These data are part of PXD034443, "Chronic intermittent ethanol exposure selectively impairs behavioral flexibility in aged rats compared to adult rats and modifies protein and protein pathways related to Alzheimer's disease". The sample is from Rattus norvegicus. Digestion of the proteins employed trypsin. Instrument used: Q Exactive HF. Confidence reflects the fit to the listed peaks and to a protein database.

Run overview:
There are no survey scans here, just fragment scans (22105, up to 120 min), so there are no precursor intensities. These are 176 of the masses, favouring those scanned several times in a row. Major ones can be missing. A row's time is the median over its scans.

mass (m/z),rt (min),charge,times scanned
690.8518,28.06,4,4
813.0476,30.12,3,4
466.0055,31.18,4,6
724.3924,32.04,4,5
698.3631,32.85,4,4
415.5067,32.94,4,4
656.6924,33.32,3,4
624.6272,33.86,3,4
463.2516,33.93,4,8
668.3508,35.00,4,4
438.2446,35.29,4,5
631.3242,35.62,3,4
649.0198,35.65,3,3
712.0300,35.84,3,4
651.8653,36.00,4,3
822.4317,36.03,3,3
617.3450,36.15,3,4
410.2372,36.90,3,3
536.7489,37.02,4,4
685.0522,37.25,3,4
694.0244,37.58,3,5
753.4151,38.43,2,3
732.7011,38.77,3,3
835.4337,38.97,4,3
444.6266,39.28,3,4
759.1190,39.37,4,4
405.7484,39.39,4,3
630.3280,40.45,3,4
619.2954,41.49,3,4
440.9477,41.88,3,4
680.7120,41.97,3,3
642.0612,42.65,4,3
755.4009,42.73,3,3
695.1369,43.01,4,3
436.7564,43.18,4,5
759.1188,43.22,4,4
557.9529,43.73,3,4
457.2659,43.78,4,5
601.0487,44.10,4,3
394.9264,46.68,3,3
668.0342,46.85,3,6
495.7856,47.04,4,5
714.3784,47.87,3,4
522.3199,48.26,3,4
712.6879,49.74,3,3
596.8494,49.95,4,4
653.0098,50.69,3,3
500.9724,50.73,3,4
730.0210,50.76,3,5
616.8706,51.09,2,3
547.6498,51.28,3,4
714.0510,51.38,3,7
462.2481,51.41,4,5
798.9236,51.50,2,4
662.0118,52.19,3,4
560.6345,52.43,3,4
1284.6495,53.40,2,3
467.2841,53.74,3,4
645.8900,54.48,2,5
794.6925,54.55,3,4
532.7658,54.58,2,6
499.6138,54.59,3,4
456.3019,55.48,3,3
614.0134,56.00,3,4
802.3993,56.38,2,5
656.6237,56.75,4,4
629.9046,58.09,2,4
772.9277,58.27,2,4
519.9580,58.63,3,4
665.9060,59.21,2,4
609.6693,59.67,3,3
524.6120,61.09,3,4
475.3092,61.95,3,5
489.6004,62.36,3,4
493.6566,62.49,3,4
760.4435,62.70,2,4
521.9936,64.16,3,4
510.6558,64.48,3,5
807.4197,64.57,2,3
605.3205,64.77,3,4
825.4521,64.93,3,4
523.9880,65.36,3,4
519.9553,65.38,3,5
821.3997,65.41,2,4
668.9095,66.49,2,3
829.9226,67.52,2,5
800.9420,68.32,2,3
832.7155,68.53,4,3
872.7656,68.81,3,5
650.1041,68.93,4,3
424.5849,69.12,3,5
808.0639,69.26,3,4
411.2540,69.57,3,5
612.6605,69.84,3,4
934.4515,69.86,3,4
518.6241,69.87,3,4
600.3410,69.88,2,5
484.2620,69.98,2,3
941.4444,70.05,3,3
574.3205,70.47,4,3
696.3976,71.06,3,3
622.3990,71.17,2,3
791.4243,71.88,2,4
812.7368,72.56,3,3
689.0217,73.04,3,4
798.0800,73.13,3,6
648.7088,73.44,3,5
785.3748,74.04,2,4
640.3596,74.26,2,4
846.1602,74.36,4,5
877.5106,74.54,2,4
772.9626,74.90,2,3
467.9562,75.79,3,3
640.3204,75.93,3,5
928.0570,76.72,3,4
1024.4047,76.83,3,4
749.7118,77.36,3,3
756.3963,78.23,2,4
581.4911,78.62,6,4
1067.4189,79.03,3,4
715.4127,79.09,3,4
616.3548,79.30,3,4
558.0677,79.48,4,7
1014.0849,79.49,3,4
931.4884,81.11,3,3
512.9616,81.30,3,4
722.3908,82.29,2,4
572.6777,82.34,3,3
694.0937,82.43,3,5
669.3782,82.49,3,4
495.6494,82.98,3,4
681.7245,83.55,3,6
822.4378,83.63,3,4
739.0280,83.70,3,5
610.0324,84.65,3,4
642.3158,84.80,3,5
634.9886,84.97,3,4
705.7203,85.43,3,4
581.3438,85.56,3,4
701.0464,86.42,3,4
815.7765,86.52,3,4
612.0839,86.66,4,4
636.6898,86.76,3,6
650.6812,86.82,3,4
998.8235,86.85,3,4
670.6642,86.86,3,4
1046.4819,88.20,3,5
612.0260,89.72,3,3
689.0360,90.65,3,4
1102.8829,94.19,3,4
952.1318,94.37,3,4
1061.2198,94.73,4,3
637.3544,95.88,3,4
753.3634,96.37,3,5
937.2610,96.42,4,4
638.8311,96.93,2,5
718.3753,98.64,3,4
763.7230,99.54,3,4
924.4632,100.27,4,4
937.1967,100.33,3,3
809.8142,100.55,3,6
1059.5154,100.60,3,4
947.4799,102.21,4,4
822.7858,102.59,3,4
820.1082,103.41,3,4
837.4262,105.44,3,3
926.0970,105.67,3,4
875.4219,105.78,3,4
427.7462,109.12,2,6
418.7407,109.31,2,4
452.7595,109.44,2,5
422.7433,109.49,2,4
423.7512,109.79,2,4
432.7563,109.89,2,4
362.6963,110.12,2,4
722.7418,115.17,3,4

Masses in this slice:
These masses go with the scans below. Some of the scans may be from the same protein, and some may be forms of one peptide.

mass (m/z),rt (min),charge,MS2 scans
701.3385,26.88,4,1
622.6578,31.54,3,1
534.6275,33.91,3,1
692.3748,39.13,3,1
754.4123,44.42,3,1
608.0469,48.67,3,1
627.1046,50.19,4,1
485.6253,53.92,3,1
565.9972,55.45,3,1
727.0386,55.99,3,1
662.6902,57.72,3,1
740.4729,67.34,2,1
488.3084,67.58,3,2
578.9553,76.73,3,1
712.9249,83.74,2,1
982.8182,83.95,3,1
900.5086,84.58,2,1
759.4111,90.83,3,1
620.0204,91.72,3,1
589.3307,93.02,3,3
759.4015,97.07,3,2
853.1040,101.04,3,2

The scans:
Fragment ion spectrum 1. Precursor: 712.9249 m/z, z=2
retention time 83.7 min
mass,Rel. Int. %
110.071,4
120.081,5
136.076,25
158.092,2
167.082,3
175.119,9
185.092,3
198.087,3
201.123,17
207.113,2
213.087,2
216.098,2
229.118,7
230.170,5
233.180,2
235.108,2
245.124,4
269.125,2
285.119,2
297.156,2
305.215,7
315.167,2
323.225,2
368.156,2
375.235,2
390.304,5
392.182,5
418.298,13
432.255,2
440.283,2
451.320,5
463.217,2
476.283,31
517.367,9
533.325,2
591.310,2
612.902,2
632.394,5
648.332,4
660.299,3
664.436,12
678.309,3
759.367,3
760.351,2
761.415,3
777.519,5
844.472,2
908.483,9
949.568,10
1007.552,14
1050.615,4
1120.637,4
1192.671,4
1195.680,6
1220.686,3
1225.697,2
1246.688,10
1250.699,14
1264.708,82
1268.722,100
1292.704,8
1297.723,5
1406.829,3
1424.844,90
Interpretation: (tmtpro)-LVFIGDTLSR 0.99
Fragment matches:
- 175.119: y1
- 375.235: y3
- 476.283: y4
- 591.310: y5
- 648.332: y6
- 761.415: y7
- 908.483: y8
- 1007.552: y9
- 418.298: b1
- 517.367: b2
- 664.436: b3
- 777.519: b4
- 949.568: b6
- 1050.615: b7
- 158.092: y1-NH3
- 245.124: y2-NH3
- 390.304: a1
- 1424.844: p
- 120.081: immonium F
- 305.215: whole tag

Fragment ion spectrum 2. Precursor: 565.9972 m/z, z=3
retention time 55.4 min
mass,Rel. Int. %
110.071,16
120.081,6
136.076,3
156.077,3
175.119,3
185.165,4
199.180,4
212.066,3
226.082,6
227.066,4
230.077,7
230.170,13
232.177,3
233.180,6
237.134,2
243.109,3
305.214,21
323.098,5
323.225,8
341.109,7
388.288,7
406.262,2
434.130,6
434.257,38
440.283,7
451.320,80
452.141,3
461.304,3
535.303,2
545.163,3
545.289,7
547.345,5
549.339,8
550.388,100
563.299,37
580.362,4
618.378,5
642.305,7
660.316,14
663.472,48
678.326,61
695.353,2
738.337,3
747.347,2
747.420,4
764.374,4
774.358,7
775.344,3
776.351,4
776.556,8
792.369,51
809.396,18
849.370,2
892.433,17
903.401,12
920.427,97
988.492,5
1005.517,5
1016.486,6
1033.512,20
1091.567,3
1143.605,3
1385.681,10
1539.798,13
Interpretation: (tmtpro)-EEDNQLIVK(tmtpro) 0.99
Fragment matches:
- 451.320: y1
- 550.388: y2
- 663.472: y3
- 776.556: y4
- 434.257: b1
- 563.299: b2
- 678.326: b3
- 792.369: b4
- 920.427: b5
- 1033.512: b6
- 545.289: b2-H2O
- 660.316: b3-H2O
- 774.358: b4-H2O
- 775.344: b4-NH3
- 903.401: b5-NH3
- 1016.486: b6-NH3
- 406.262: a1
- 535.303: a2
- 764.374: a4
- 892.433: a5
- 1005.517: a6
- 230.077: internal DN
- 243.109: internal NQ
- 305.214: whole tag

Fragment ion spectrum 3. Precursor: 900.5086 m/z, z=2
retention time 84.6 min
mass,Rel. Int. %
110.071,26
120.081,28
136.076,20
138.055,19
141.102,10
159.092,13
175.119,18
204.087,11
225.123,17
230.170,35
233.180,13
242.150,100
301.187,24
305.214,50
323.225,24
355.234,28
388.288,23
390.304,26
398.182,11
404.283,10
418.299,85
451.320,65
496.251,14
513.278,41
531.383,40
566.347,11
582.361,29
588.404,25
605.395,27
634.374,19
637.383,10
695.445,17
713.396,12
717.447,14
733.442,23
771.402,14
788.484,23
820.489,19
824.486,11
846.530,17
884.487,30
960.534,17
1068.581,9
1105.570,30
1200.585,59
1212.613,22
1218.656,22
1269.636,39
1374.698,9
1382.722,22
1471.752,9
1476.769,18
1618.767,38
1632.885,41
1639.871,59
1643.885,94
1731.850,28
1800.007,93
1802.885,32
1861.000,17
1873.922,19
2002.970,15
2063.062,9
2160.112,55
Interpretation: (tmtpro)-LLGPC(cam)MEIMK(tmtpro) 0.99
Fragment matches:
- 451.320: y1
- 582.361: y2
- 695.445: y3
- 824.486: y4
- 1212.613: y7
- 1269.636: y8
- 1382.722: y9
- 418.299: b1
- 531.383: b2
- 588.404: b3
- 1105.570: b7
- 1218.656: b8
- 390.304: a1
- 1800.007: p
- 305.214: whole tag

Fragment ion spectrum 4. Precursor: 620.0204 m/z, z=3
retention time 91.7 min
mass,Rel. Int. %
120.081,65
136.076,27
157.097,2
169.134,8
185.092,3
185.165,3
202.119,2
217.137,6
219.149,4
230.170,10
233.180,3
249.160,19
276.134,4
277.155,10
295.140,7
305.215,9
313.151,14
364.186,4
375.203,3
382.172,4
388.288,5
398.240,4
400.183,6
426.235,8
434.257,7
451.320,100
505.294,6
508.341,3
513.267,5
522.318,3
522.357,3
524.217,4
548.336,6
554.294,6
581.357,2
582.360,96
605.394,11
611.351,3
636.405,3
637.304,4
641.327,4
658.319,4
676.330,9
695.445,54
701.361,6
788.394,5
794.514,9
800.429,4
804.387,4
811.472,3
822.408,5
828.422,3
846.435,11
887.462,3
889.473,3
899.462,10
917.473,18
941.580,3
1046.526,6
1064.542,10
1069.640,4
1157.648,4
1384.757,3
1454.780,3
Interpretation: LYSPSQIGAFVLMK(tmtpro) 0.99
Fragment matches:
- 451.320: y1
- 582.360: y2
- 695.445: y3
- 794.514: y4
- 941.580: y5
- 1069.640: y7
- 277.155: b2
- 364.186: b3
- 676.330: b6
- 846.435: b8
- 917.473: b9
- 1064.542: b10
- 658.319: b6-H2O
- 828.422: b8-H2O
- 899.462: b9-H2O
- 1046.526: b10-H2O
- 249.160: a2
- 889.473: a9
- 157.097: internal SP-CO
- 185.092: internal SP
- 276.134: internal GAF
- 295.140: internal PSQ-H2O
- 313.151: internal PSQ
- 375.203: internal GAFV
- 400.183: internal SPSQ
- 426.235: internal PSQI
- 554.294: internal PSQIGA
- 120.081: immonium F
- 136.076: immonium Y
- 305.215: whole tag

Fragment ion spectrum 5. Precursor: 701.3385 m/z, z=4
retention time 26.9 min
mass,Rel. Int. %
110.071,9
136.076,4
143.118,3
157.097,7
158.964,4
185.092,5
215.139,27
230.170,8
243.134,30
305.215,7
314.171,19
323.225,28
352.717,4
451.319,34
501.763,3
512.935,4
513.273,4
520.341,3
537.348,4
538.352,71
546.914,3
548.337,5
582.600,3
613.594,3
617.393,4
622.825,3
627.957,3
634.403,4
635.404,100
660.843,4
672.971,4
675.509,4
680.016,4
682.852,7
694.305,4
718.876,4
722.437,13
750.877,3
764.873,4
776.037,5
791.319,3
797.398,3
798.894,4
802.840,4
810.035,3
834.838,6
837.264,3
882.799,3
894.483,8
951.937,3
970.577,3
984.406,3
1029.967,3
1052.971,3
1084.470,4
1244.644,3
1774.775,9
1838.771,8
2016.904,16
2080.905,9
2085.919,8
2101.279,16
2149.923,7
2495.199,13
Interpretation: (tmtpro)-LEAVSHTSDM(ox)HC(cam)GYGDSPSK(tmtpro) 0.90
Fragment matches:
- 451.319: y1
- 538.352: y2
- 635.404: y3
- 722.437: y4
- 894.483: y6
- 1244.644: b9
- 622.825: b9²⁺
- 764.873: b11²⁺
- 582.600: b13³⁺
- 2080.905: b16
- 694.305: b16³⁺
- 1084.470: b17²⁺
- 520.341: y2-H2O
- 617.393: y3-H2O
- 352.717: y4-H2O²⁺
- 2016.904: b16-CH4SO
- 2149.923: b17-H2O
- 157.097: internal SP-CO
- 185.092: internal SP
- 110.071: immonium H
- 136.076: immonium Y
- 305.215: whole tag

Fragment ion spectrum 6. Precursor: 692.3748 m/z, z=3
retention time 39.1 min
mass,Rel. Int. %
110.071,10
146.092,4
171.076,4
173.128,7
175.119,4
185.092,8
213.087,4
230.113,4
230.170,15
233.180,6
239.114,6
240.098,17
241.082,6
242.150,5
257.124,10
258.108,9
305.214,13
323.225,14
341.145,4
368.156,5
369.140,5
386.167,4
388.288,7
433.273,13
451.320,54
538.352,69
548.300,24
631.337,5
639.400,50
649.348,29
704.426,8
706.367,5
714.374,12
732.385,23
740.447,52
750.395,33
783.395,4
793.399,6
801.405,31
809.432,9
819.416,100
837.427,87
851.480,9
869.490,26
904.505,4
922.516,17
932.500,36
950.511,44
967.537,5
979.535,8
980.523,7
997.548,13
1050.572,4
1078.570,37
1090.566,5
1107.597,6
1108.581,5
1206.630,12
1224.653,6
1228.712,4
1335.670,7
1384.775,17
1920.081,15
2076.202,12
Interpretation: (tmtpro)-QDTTSIQQETTSK(tmtpro) 0.99
Fragment matches:
- 451.320: y1
- 538.352: y2
- 639.400: y3
- 740.447: y4
- 869.490: y5
- 997.548: y6
- 433.273: b1
- 548.300: b2
- 649.348: b3
- 750.395: b4
- 837.427: b5
- 950.511: b6
- 1078.570: b7
- 1206.630: b8
- 1335.670: b9
- 851.480: y5-H2O
- 979.535: y6-H2O
- 980.523: y6-NH3
- 1107.597: y7-H2O
- 1108.581: y7-NH3
- 631.337: b3-H2O
- 732.385: b4-H2O
- 819.416: b5-H2O
- 932.500: b6-H2O
- 809.432: a5
- 922.516: a6
- 1050.572: a7
- 230.113: internal QE-CO
- 240.098: internal QE-H2O
- 242.150: internal IQ
- 257.124: internal QQ
- 258.108: internal QE
- 368.156: internal QQE-H2O
- 386.167: internal QQE
- 305.214: whole tag

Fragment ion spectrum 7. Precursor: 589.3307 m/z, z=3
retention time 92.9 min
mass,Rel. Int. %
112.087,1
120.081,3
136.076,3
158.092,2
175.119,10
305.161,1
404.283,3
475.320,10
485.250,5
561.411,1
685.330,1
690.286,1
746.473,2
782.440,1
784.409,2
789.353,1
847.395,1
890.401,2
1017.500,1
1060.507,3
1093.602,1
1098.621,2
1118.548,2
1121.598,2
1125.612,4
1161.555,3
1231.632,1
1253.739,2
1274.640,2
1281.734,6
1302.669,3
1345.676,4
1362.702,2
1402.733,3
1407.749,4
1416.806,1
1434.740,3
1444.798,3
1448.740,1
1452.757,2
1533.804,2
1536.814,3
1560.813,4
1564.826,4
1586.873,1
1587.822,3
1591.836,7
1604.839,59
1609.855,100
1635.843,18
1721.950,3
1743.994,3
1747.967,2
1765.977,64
Interpretation: (tmtpro)-VNAGALSAHRYFR 0.75
Fragment matches:
- 175.119: y1
- 485.250: y3
- 1362.702: y12
- 404.283: b1
- 1281.734: b10
- 1444.798: b11
- 158.092: y1-NH3
- 305.161: y2-NH3
- 1231.632: y11-NH3
- 1345.676: y12-NH3
- 1253.739: a10
- 1416.806: a11
- 1765.977: p
- 112.087: immonium R-NH3
- 120.081: immonium F
- 136.076: immonium Y

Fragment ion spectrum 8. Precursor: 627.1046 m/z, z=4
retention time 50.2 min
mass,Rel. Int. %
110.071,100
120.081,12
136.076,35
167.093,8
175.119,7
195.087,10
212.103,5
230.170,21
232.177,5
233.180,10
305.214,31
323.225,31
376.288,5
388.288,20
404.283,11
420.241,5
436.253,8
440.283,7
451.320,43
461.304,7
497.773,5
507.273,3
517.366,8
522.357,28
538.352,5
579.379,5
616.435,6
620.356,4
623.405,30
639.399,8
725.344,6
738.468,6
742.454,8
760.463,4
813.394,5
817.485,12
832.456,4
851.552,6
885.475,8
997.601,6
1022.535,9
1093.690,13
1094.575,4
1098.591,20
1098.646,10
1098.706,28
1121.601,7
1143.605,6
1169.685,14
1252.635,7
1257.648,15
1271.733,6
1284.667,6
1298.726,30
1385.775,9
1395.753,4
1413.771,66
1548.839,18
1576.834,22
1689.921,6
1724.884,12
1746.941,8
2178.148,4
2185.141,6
Interpretation: (tmtpro)-MK(tmtpro)ETAENYLGHTAK(tmtpro) 0.99
Fragment matches:
- 451.320: y1
- 522.357: y2
- 623.405: y3
- 760.463: y4
- 817.485: y5
- 436.253: b1
- 997.601: b3
- 1098.646: b4
- 1169.685: b5
- 1298.726: b6
- 742.454: y4-H2O
- 1395.753: b7-NH3
- 110.071: immonium H
- 136.076: immonium Y
- 305.214: whole tag

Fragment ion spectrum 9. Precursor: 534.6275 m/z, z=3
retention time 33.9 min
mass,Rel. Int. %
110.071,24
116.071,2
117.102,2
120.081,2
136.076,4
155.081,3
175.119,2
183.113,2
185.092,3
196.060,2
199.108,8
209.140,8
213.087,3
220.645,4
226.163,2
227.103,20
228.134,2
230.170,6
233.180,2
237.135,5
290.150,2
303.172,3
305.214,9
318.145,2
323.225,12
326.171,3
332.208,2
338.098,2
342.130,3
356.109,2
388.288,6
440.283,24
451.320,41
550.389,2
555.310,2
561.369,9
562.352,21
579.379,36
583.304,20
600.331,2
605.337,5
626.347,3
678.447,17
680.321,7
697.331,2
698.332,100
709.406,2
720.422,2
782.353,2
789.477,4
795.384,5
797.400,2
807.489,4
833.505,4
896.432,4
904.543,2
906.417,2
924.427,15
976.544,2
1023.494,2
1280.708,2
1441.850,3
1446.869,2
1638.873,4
Interpretation: (tmtpro)-YDDPEVQK(tmtpro) 0.99
Fragment matches:
- 451.320: y1
- 226.163: y1²⁺
- 579.379: y2
- 678.447: y3
- 807.489: y4
- 904.543: y5
- 583.304: b2
- 698.332: b3
- 795.384: b4
- 924.427: b5
- 1023.494: b6
- 561.369: y2-H2O
- 562.352: y2-NH3
- 789.477: y4-H2O
- 680.321: b3-H2O
- 906.417: b5-H2O
- 440.283: a1
- 555.310: a2
- 896.432: a5
- 185.092: internal DP-CO
- 199.108: internal PE-CO
- 213.087: internal DP
- 227.103: internal PE
- 228.134: internal VQ
- 326.171: internal PEV
- 342.130: internal DPE
- 136.076: immonium Y
- 305.214: whole tag

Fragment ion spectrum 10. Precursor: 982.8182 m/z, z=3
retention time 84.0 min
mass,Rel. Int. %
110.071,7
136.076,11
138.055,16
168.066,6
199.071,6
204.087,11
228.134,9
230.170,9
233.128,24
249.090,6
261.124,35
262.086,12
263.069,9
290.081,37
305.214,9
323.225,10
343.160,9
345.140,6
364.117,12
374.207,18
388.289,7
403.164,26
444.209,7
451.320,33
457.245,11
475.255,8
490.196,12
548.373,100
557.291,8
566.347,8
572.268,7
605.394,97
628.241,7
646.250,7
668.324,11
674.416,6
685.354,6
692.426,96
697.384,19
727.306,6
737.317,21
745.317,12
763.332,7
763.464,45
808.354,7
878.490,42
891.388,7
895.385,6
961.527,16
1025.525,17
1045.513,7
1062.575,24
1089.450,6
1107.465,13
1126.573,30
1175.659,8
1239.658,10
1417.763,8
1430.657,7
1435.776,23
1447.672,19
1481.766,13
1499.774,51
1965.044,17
Interpretation: C(cam)ELSSSVQTDINLPYLTM(ox)DASGPK(tmtpro) 0.99
Fragment matches:
- 451.320: y1
- 548.373: y2
- 605.394: y3
- 692.426: y4
- 763.464: y5
- 878.490: y6
- 1025.525: y7
- 1126.573: y8
- 1239.658: y9
- 1499.774: y11
- 290.081: b2
- 403.164: b3
- 490.196: b4
- 763.332: b7
- 891.388: b8
- 1107.465: b10
- 1447.672: b13
- 674.416: y4-H2O
- 961.527: y7-CH4SO
- 1062.575: y8-CH4SO
- 1175.659: y9-CH4SO
- 1435.776: y11-CH4SO
- 1481.766: y11-H2O
- 646.250: b6-H2O
- 745.317: b7-H2O
- 1089.450: b10-H2O
- 1430.657: b13-NH3
- 262.086: a2
- 228.134: internal VQ
- 233.128: internal PY-CO
- 249.090: internal TM(ox)
- 261.124: internal PY
- 263.069: internal M(ox)D
- 343.160: internal DIN
- 345.140: internal QTD
- 364.117: internal TM(ox)D
- 374.207: internal LPY
- 444.209: internal VQTD
- 475.255: internal PYLT
- 737.317: internal PYLTM(ox)D
- 136.076: immonium Y
- 305.214: whole tag

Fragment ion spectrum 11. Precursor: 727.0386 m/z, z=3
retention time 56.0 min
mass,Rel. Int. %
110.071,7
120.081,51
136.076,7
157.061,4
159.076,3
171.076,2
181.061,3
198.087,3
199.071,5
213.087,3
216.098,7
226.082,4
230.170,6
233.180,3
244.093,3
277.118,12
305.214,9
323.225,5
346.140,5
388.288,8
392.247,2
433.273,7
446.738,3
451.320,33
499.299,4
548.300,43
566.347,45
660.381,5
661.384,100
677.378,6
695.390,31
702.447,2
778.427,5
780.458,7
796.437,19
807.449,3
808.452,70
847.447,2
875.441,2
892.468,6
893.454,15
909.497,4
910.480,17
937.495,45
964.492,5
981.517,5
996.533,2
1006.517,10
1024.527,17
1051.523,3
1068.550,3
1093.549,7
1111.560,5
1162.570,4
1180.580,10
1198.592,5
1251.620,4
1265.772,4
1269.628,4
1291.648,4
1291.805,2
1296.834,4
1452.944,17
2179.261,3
Interpretation: (tmtpro)-QDLFESSSANTEDK(tmtpro) 0.99
Fragment matches:
- 451.320: y1
- 566.347: y2
- 695.390: y3
- 796.437: y4
- 910.480: y5
- 981.517: y6
- 1068.550: y7
- 433.273: b1
- 548.300: b2
- 661.384: b3
- 808.452: b4
- 937.495: b5
- 1024.527: b6
- 1111.560: b7
- 1198.592: b8
- 1269.628: b9
- 677.378: y3-H2O
- 778.427: y4-H2O
- 892.468: y5-H2O
- 893.454: y5-NH3
- 446.738: y5-H2O²⁺
- 964.492: y6-NH3
- 1051.523: y7-NH3
- 1006.517: b6-H2O
- 1093.549: b7-H2O
- 1180.580: b8-H2O
- 1251.620: b9-H2O
- 780.458: a4
- 909.497: a5
- 996.533: a6
- 159.076: internal SA
- 198.087: internal NT-H2O
- 216.098: internal NT
- 277.118: internal FE
- 120.081: immonium F
- 305.214: whole tag

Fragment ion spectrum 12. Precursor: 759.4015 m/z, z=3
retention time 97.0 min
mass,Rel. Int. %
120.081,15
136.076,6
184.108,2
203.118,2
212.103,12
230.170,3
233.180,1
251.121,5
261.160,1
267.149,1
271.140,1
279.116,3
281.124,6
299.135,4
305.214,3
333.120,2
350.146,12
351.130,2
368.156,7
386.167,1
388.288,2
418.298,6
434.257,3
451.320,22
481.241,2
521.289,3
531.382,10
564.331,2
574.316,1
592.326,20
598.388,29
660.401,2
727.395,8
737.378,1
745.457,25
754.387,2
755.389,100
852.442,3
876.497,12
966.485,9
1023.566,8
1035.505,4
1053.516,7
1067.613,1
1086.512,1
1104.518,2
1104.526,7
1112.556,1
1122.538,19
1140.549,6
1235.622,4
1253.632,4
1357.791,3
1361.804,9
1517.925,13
Interpretation: (tmtpro)-ESAYPNSSLFMFFK(tmtpro) 0.99
Fragment matches:
- 451.320: y1
- 598.388: y2
- 745.457: y3
- 876.497: y4
- 1023.566: y5
- 434.257: b1
- 521.289: b2
- 592.326: b3
- 755.389: b4
- 852.442: b5
- 966.485: b6
- 1053.516: b7
- 1140.549: b8
- 1253.632: b9
- 574.316: b3-H2O
- 737.378: b4-H2O
- 1035.505: b7-H2O
- 1122.538: b8-H2O
- 1235.622: b9-H2O
- 564.331: a3
- 727.395: a4
- 1112.556: a8
- 184.108: internal PN-CO
- 212.103: internal PN
- 251.121: internal FM-CO
- 261.160: internal LF
- 279.116: internal FM
- 281.124: internal PNS-H2O
- 299.135: internal PNS
- 386.167: internal PNSS
- 120.081: immonium F
- 136.076: immonium Y
- 305.214: whole tag

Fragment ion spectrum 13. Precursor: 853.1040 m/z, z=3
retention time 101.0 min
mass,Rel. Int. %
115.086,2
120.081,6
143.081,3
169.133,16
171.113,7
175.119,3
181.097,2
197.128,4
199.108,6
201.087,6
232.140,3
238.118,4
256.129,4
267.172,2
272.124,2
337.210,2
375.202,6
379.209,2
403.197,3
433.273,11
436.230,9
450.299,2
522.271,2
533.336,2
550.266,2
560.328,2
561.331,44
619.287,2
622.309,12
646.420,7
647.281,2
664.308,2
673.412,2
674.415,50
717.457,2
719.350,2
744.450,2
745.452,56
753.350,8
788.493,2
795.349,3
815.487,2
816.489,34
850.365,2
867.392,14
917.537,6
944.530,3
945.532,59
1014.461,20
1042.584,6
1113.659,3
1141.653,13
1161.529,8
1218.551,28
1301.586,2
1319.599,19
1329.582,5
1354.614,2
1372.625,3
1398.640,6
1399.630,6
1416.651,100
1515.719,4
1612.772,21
Interpretation: (tmtpro)-QQLAAEPVPTGFFNMWGFGR 0.99
Fragment matches:
- 175.119: y1
- 232.140: y2
- 379.209: y3
- 436.230: y4
- 622.309: y5
- 753.350: y6
- 867.392: y7
- 1014.461: y8
- 1161.529: y9
- 1218.551: y10
- 1319.599: y11
- 1416.651: y12
- 1515.719: y13
- 1612.772: y14
- 433.273: b1
- 561.331: b2
- 674.415: b3
- 745.452: b4
- 816.489: b5
- 945.532: b6
- 1042.584: b7
- 1141.653: b8
- 850.365: y7-NH3
- 1301.586: y11-H2O
- 1398.640: y12-H2O
- 1399.630: y12-NH3
- 533.336: a2
- 646.420: a3
- 717.457: a4
- 788.493: a5
- 917.537: a6
- 1113.659: a8
- 115.086: internal AA-CO
- 143.081: internal AA
- 169.133: internal PV-CO
- 171.113: internal PT-CO
- 181.097: internal PT-H2O
- 197.128: internal PV
- 199.108: internal PT
- 201.087: internal AE
- 238.118: internal PTG-H2O
- 256.129: internal PTG
- 272.124: internal AAE
- 403.197: internal PTGF
- 550.266: internal PTGFF
- 664.308: internal PTGFFN
- 120.081: immonium F

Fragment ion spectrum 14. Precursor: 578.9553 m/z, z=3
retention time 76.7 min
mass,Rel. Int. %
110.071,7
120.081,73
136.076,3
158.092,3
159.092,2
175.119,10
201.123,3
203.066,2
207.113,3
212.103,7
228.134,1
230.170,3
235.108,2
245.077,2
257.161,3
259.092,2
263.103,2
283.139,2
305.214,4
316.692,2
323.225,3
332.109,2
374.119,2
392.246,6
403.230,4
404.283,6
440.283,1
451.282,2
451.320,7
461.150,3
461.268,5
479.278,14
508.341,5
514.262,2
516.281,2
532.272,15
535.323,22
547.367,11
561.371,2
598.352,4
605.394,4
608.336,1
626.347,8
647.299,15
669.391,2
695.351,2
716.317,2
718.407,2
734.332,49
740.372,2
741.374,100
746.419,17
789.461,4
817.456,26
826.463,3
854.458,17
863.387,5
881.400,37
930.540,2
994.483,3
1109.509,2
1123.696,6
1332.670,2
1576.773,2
Interpretation: (tmtpro)-SSFDIFSDEEVR 0.99
Fragment matches:
- 175.119: y1
- 403.230: y3
- 532.272: y4
- 647.299: y5
- 734.332: y6
- 881.400: y7
- 994.483: y8
- 1109.509: y9
- 392.246: b1
- 479.278: b2
- 626.347: b3
- 741.374: b4
- 854.458: b5
- 158.092: y1-NH3
- 257.161: y2-NH3
- 514.262: y4-H2O
- 716.317: y6-H2O
- 863.387: y7-H2O
- 461.268: b2-H2O
- 608.336: b3-H2O
- 451.282: a2
- 598.352: a3
- 826.463: a5
- 203.066: internal SD
- 207.113: internal SF-CO
- 235.108: internal SF
- 245.077: internal DE
- 259.092: internal EE
- 263.103: internal FD
- 332.109: internal SDE
- 374.119: internal DEE
- 461.150: internal SDEE
- 120.081: immonium F
- 305.214: whole tag

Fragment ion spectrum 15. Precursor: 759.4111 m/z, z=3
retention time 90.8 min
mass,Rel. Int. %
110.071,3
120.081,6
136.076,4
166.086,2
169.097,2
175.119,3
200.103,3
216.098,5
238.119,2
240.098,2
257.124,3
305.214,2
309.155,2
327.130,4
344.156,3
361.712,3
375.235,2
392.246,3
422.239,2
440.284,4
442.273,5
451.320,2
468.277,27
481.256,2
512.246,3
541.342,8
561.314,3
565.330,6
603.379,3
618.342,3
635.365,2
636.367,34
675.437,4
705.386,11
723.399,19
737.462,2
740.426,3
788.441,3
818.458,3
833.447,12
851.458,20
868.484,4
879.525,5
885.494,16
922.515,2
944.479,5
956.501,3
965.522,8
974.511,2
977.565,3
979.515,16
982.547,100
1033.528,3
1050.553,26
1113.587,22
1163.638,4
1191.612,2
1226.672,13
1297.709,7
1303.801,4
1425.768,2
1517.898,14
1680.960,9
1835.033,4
Interpretation: (tmtpro)-YPASQQALMPPNLWSLR 0.99
Fragment matches:
- 175.119: y1
- 375.235: y3
- 561.314: y4
- 788.441: y6
- 885.494: y7
- 982.547: y8
- 1113.587: y9
- 1226.672: y10
- 1297.709: y11
- 1425.768: y12
- 468.277: b1
- 565.330: b2
- 636.367: b3
- 723.399: b4
- 851.458: b5
- 979.515: b6
- 1050.553: b7
- 1163.638: b8
- 965.522: y8-NH3
- 705.386: b4-H2O
- 833.447: b5-H2O
- 1033.528: b7-NH3
- 440.284: a1
- 169.097: internal PA
- 200.103: internal QA
- 216.098: internal SQ
- 257.124: internal QQ
- 309.155: internal PPN
- 344.156: internal SQQ
- 422.239: internal PPNL
- 512.246: internal PASQQ
- 136.076: immonium Y
- 305.214: whole tag

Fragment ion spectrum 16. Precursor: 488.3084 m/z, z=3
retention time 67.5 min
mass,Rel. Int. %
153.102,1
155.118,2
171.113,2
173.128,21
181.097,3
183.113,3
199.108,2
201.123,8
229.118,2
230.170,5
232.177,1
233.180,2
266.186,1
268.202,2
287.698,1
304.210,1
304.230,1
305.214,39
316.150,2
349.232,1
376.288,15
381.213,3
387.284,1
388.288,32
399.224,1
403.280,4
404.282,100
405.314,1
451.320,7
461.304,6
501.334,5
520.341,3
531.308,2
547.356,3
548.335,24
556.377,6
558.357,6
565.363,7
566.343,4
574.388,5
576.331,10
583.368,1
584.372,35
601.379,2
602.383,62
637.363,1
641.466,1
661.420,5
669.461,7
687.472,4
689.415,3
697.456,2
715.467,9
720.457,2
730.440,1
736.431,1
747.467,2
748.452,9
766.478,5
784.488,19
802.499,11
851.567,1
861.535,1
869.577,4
Interpretation: (tmtpro)-VPTISIN(-nh3)K(tmtpro) 0.75
Fragment matches:
- 451.320: y1
- 548.335: y2
- 661.420: y3
- 748.452: y4
- 861.535: y5
- 404.282: b1
- 501.334: b2
- 602.383: b3
- 715.467: b4
- 802.499: b5
- 531.308: y2-NH3
- 730.440: y4-H2O
- 584.372: b3-H2O
- 697.456: b4-H2O
- 784.488: b5-H2O
- 376.288: a1
- 574.388: a3
- 687.472: a4
- 171.113: internal PT-CO
- 173.128: internal IS-CO
- 181.097: internal PT-H2O
- 183.113: internal IS-H2O
- 199.108: internal PT
- 201.123: internal IS
- 399.224: internal PTIS
- 305.214: whole tag

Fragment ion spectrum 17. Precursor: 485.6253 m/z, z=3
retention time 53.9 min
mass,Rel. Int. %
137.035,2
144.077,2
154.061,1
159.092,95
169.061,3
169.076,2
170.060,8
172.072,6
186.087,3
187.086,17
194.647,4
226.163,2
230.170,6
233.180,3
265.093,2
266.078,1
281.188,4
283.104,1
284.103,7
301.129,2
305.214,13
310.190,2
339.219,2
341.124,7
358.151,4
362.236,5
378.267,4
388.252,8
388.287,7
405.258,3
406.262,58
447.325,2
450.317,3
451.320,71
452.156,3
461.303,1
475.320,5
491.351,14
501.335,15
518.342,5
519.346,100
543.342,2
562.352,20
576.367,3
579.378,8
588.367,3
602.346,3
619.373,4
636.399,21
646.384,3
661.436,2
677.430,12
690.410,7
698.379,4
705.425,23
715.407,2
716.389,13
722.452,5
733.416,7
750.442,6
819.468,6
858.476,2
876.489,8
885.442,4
Interpretation: (tmtpro)-TLWNGQK(tmtpro) 0.99
Fragment matches:
- 451.320: y1
- 226.163: y1²⁺
- 579.378: y2
- 636.399: y3
- 750.442: y4
- 406.262: b1
- 519.346: b2
- 705.425: b3
- 819.468: b4
- 876.489: b5
- 562.352: y2-NH3
- 619.373: y3-NH3
- 310.190: y3-NH3²⁺
- 733.416: y4-NH3
- 501.335: b2-H2O
- 858.476: b5-H2O
- 378.267: a1
- 491.351: a2
- 677.430: a3
- 144.077: internal NG-CO
- 172.072: internal NG
- 186.087: internal GQ
- 301.129: internal WN
- 358.151: internal WNG
- 159.092: immonium W
- 305.214: whole tag

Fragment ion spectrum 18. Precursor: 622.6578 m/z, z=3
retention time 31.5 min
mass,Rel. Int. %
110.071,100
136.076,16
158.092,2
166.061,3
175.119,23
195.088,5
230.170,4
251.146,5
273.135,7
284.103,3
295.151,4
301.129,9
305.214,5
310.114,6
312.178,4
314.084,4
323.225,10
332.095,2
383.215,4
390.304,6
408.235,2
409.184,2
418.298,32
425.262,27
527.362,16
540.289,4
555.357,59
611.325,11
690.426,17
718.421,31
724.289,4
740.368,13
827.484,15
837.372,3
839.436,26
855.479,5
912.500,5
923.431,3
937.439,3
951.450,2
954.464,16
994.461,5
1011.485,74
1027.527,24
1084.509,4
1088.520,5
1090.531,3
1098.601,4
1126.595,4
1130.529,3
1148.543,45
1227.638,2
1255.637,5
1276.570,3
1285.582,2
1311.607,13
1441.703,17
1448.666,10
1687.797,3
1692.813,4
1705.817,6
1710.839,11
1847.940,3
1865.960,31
Interpretation: (tmtpro)-LHYHGDVEADLHR 0.99
Fragment matches:
- 175.119: y1
- 312.178: y2
- 425.262: y3
- 540.289: y4
- 611.325: y5
- 740.368: y6
- 839.436: y7
- 954.464: y8
- 1011.485: y9
- 1148.543: y10
- 1311.607: y11
- 1448.666: y12
- 418.298: b1
- 555.357: b2
- 718.421: b3
- 855.479: b4
- 912.500: b5
- 1027.527: b6
- 1126.595: b7
- 1255.637: b8
- 1441.703: b10
- 158.092: y1-NH3
- 295.151: y2-NH3
- 408.235: y3-NH3
- 937.439: y8-NH3
- 994.461: y9-NH3
- 1130.529: y10-H2O
- 390.304: a1
- 527.362: a2
- 690.426: a3
- 827.484: a4
- 1098.601: a7
- 1227.638: a8
- 1865.960: p
- 195.088: internal HG
- 273.135: internal HY-CO
- 301.129: internal HY
- 310.114: internal HGD
- 409.184: internal HGDV
- 110.071: immonium H
- 136.076: immonium Y
- 305.214: whole tag

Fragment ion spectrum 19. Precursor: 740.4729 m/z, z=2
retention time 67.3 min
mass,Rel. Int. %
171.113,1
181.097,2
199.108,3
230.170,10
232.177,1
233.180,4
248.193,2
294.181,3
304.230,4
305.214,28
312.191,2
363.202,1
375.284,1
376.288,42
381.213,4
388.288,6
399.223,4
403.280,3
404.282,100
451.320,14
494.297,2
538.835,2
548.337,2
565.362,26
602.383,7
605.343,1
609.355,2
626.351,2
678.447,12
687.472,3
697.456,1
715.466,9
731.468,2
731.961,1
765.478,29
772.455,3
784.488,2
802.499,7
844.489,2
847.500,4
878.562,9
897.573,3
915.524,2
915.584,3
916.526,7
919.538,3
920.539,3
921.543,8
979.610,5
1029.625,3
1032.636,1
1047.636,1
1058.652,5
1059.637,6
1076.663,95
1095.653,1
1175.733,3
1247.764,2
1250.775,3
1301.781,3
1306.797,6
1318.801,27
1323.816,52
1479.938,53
Interpretation: (tmtpro)-VPTISINK(tmtpro) 0.99
Fragment matches:
- 451.320: y1
- 565.362: y2
- 678.447: y3
- 765.478: y4
- 878.562: y5
- 979.610: y6
- 1076.663: y7
- 538.835: y7²⁺
- 404.282: b1
- 602.383: b3
- 715.466: b4
- 802.499: b5
- 915.584: b6
- 1029.625: b7
- 548.337: y2-NH3
- 1058.652: y7-H2O
- 1059.637: y7-NH3
- 697.456: b4-H2O
- 784.488: b5-H2O
- 897.573: b6-H2O
- 376.288: a1
- 687.472: a4
- 731.468: p-H2O²⁺
- 731.961: p-NH3²⁺
- 1479.938: p
- 171.113: internal PT-CO
- 181.097: internal PT-H2O
- 199.108: internal PT
- 294.181: internal PTI-H2O
- 312.191: internal PTI
- 399.223: internal PTIS
- 626.351: internal PTISIN
- 305.214: whole tag

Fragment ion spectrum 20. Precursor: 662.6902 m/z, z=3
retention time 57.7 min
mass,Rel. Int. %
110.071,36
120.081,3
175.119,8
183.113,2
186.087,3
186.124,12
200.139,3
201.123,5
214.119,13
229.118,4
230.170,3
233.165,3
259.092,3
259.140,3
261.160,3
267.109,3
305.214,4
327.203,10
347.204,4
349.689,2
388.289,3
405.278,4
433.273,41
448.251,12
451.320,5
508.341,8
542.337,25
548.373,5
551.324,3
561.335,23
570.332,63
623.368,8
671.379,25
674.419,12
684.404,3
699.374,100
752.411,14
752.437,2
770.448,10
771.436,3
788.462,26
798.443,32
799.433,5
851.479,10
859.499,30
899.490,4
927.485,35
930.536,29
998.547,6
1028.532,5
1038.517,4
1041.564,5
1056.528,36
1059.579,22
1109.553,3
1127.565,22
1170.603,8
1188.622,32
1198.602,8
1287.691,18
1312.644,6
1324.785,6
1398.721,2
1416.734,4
Interpretation: (tmtpro)-QHEVEEAANILTATR 0.99
Fragment matches:
- 175.119: y1
- 347.204: y3
- 448.251: y4
- 561.335: y5
- 674.419: y6
- 788.462: y7
- 859.499: y8
- 930.536: y9
- 1059.579: y10
- 1188.622: y11
- 1287.691: y12
- 1416.734: y13
- 433.273: b1
- 570.332: b2
- 699.374: b3
- 798.443: b4
- 927.485: b5
- 1056.528: b6
- 1127.565: b7
- 1198.602: b8
- 1312.644: b9
- 259.140: y2-NH3
- 770.448: y7-H2O
- 771.436: y7-NH3
- 1041.564: y10-H2O
- 1170.603: y11-H2O
- 1398.721: y13-H2O
- 1038.517: b6-H2O
- 1109.553: b7-H2O
- 405.278: a1
- 542.337: a2
- 671.379: a3
- 899.490: a5
- 1028.532: a6
- 186.087: internal AN
- 201.123: internal EV-CO
- 229.118: internal EV
- 259.092: internal EE
- 267.109: internal HE
- 110.071: immonium H
- 305.214: whole tag

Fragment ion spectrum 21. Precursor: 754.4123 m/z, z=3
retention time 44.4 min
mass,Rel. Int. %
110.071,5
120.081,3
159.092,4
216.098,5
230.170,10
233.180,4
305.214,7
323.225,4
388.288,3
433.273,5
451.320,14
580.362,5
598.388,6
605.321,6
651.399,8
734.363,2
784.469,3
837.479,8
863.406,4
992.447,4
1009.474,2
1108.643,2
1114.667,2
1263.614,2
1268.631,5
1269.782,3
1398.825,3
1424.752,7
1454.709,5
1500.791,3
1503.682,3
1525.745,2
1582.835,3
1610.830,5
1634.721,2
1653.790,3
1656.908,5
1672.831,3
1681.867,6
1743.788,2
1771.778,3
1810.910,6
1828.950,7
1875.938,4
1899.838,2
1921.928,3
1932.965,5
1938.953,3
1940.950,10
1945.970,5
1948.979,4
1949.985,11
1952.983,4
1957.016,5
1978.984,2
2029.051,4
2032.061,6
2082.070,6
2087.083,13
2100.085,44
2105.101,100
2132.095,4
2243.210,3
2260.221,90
Interpretation: (tmtpro)-QGDEEEK(tmtpro)WAEK(tmtpro) 0.99
Fragment matches:
- 451.320: y1
- 580.362: y2
- 651.399: y3
- 837.479: y4
- 1269.782: y5
- 1398.825: y6
- 1656.908: y8
- 1828.950: y10
- 433.273: b1
- 605.321: b3
- 734.363: b4
- 863.406: b5
- 992.447: b6
- 1424.752: b7
- 1610.830: b8
- 1681.867: b9
- 1810.910: b10
- 1582.835: a8
- 159.092: immonium W
- 305.214: whole tag
Further peaks fit a co-eluting peptide: (tmtpro)-SQLEC(cam)HSDQNMHQAEEWFK(tmtpro), 4+, precursor 753.86. Ions: y2 598.388, y3 784.469, b10 1503.682, b11 1634.721, b12 1771.778, b13 1899.838

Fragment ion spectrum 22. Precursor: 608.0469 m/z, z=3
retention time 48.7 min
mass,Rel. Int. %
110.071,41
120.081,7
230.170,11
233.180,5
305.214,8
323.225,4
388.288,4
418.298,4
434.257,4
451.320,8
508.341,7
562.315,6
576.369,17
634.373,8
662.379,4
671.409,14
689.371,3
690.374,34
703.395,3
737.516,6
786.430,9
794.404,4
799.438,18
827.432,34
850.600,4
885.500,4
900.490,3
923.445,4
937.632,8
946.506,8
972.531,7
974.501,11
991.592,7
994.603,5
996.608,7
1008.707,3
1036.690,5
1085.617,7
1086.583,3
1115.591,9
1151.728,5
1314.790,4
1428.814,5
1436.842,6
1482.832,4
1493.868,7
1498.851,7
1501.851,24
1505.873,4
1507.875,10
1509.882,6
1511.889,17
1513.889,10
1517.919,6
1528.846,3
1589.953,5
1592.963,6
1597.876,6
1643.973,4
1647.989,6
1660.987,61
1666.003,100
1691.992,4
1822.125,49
Interpretation: (tmtpro)-K(tmtpro)LSDVYGK(tmtpro) 0.65 / (tmtpro)-K(tmtpro)LSDYVGK(tmtpro) 0.10
Fragment matches for the leading candidate:
- 451.320: y1
- 508.341: y2
- 671.409: y3
- 885.500: y5
- 972.531: y6
- 1085.617: y7
- 737.516: b1
- 850.600: b2
- 937.632: b3
- 1151.728: b5
- 576.369: b5²⁺
- 1314.790: b6
- 1822.125: p
- 305.214: whole tag

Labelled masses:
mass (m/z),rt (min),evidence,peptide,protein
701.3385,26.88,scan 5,(tmtpro)-LEAVSHTSDM(ox)HC(cam)GYGDSPSK(tmtpro),Cap1
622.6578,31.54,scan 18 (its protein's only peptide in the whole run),(tmtpro)-LHYHGDVEADLHR,Adcy9 (rests on one peptide)
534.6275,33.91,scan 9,(tmtpro)-YDDPEVQK(tmtpro),Hspa9
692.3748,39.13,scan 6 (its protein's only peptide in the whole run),(tmtpro)-QDTTSIQQETTSK(tmtpro),Slc35a1 (rests on one peptide)
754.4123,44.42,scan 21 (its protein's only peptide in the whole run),(tmtpro)-QGDEEEK(tmtpro)WAEK(tmtpro),Smad5 (or a close relative) (rests on one peptide)
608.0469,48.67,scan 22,(tmtpro)-K(tmtpro)LSDVYGK(tmtpro) (uncertain),-
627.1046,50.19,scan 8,(tmtpro)-MK(tmtpro)ETAENYLGHTAK(tmtpro),Hspa9
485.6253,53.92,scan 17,(tmtpro)-TLWNGQK(tmtpro),Cap1
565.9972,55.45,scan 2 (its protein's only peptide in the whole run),(tmtpro)-EEDNQLIVK(tmtpro),Cd82 (rests on one peptide)
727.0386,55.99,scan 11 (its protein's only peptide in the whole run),(tmtpro)-QDLFESSSANTEDK(tmtpro),Ppp6r3 (rests on one peptide)
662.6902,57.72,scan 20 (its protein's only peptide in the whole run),(tmtpro)-QHEVEEAANILTATR,Acap2 (rests on one peptide)
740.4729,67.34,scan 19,(tmtpro)-VPTISINK(tmtpro),Cap1 (or a close relative)
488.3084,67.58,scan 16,(tmtpro)-VPTISIN(-nh3)K(tmtpro) (uncertain),"Cap1 (or a close relative), if the peptide is right"
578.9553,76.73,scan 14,(tmtpro)-SSFDIFSDEEVR,Glrx3
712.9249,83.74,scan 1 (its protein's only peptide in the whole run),(tmtpro)-LVFIGDTLSR,Bcar1 (rests on one peptide)
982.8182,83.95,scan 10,C(cam)ELSSSVQTDINLPYLTM(ox)DASGPK(tmtpro),Hspa9
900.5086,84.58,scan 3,(tmtpro)-LLGPC(cam)MEIMK(tmtpro),Prkar2b
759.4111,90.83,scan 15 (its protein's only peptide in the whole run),(tmtpro)-YPASQQALMPPNLWSLR,Begain (rests on one peptide)
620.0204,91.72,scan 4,LYSPSQIGAFVLMK(tmtpro),Hspa9
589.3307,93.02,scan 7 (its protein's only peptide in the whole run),(tmtpro)-VNAGALSAHRYFR (uncertain),"Actr6, if the peptide is right (rests on one peptide)"
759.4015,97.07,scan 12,(tmtpro)-ESAYPNSSLFMFFK(tmtpro),Ttc39c
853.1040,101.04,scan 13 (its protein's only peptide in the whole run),(tmtpro)-QQLAAEPVPTGFFNMWGFGR,Wdr41 (rests on one peptide)

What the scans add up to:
- Scans 4, 8, 9 and 10: 4 peptides of Stress-70 protein, mitochondrial (Hspa9, P48721). These scans cover residues 128-135, 160-187 and 317-340 of its 679 residues.
- Scans 5, 17 and 19: 3 peptides of Adenylyl cyclase-associated protein 1 (Cap1, Q08163). These scans cover residues 18-37, 404-411 and 458-464 of its 474 residues. 1 of the peptides could also come from a close relative. Scan 16 may belong here too.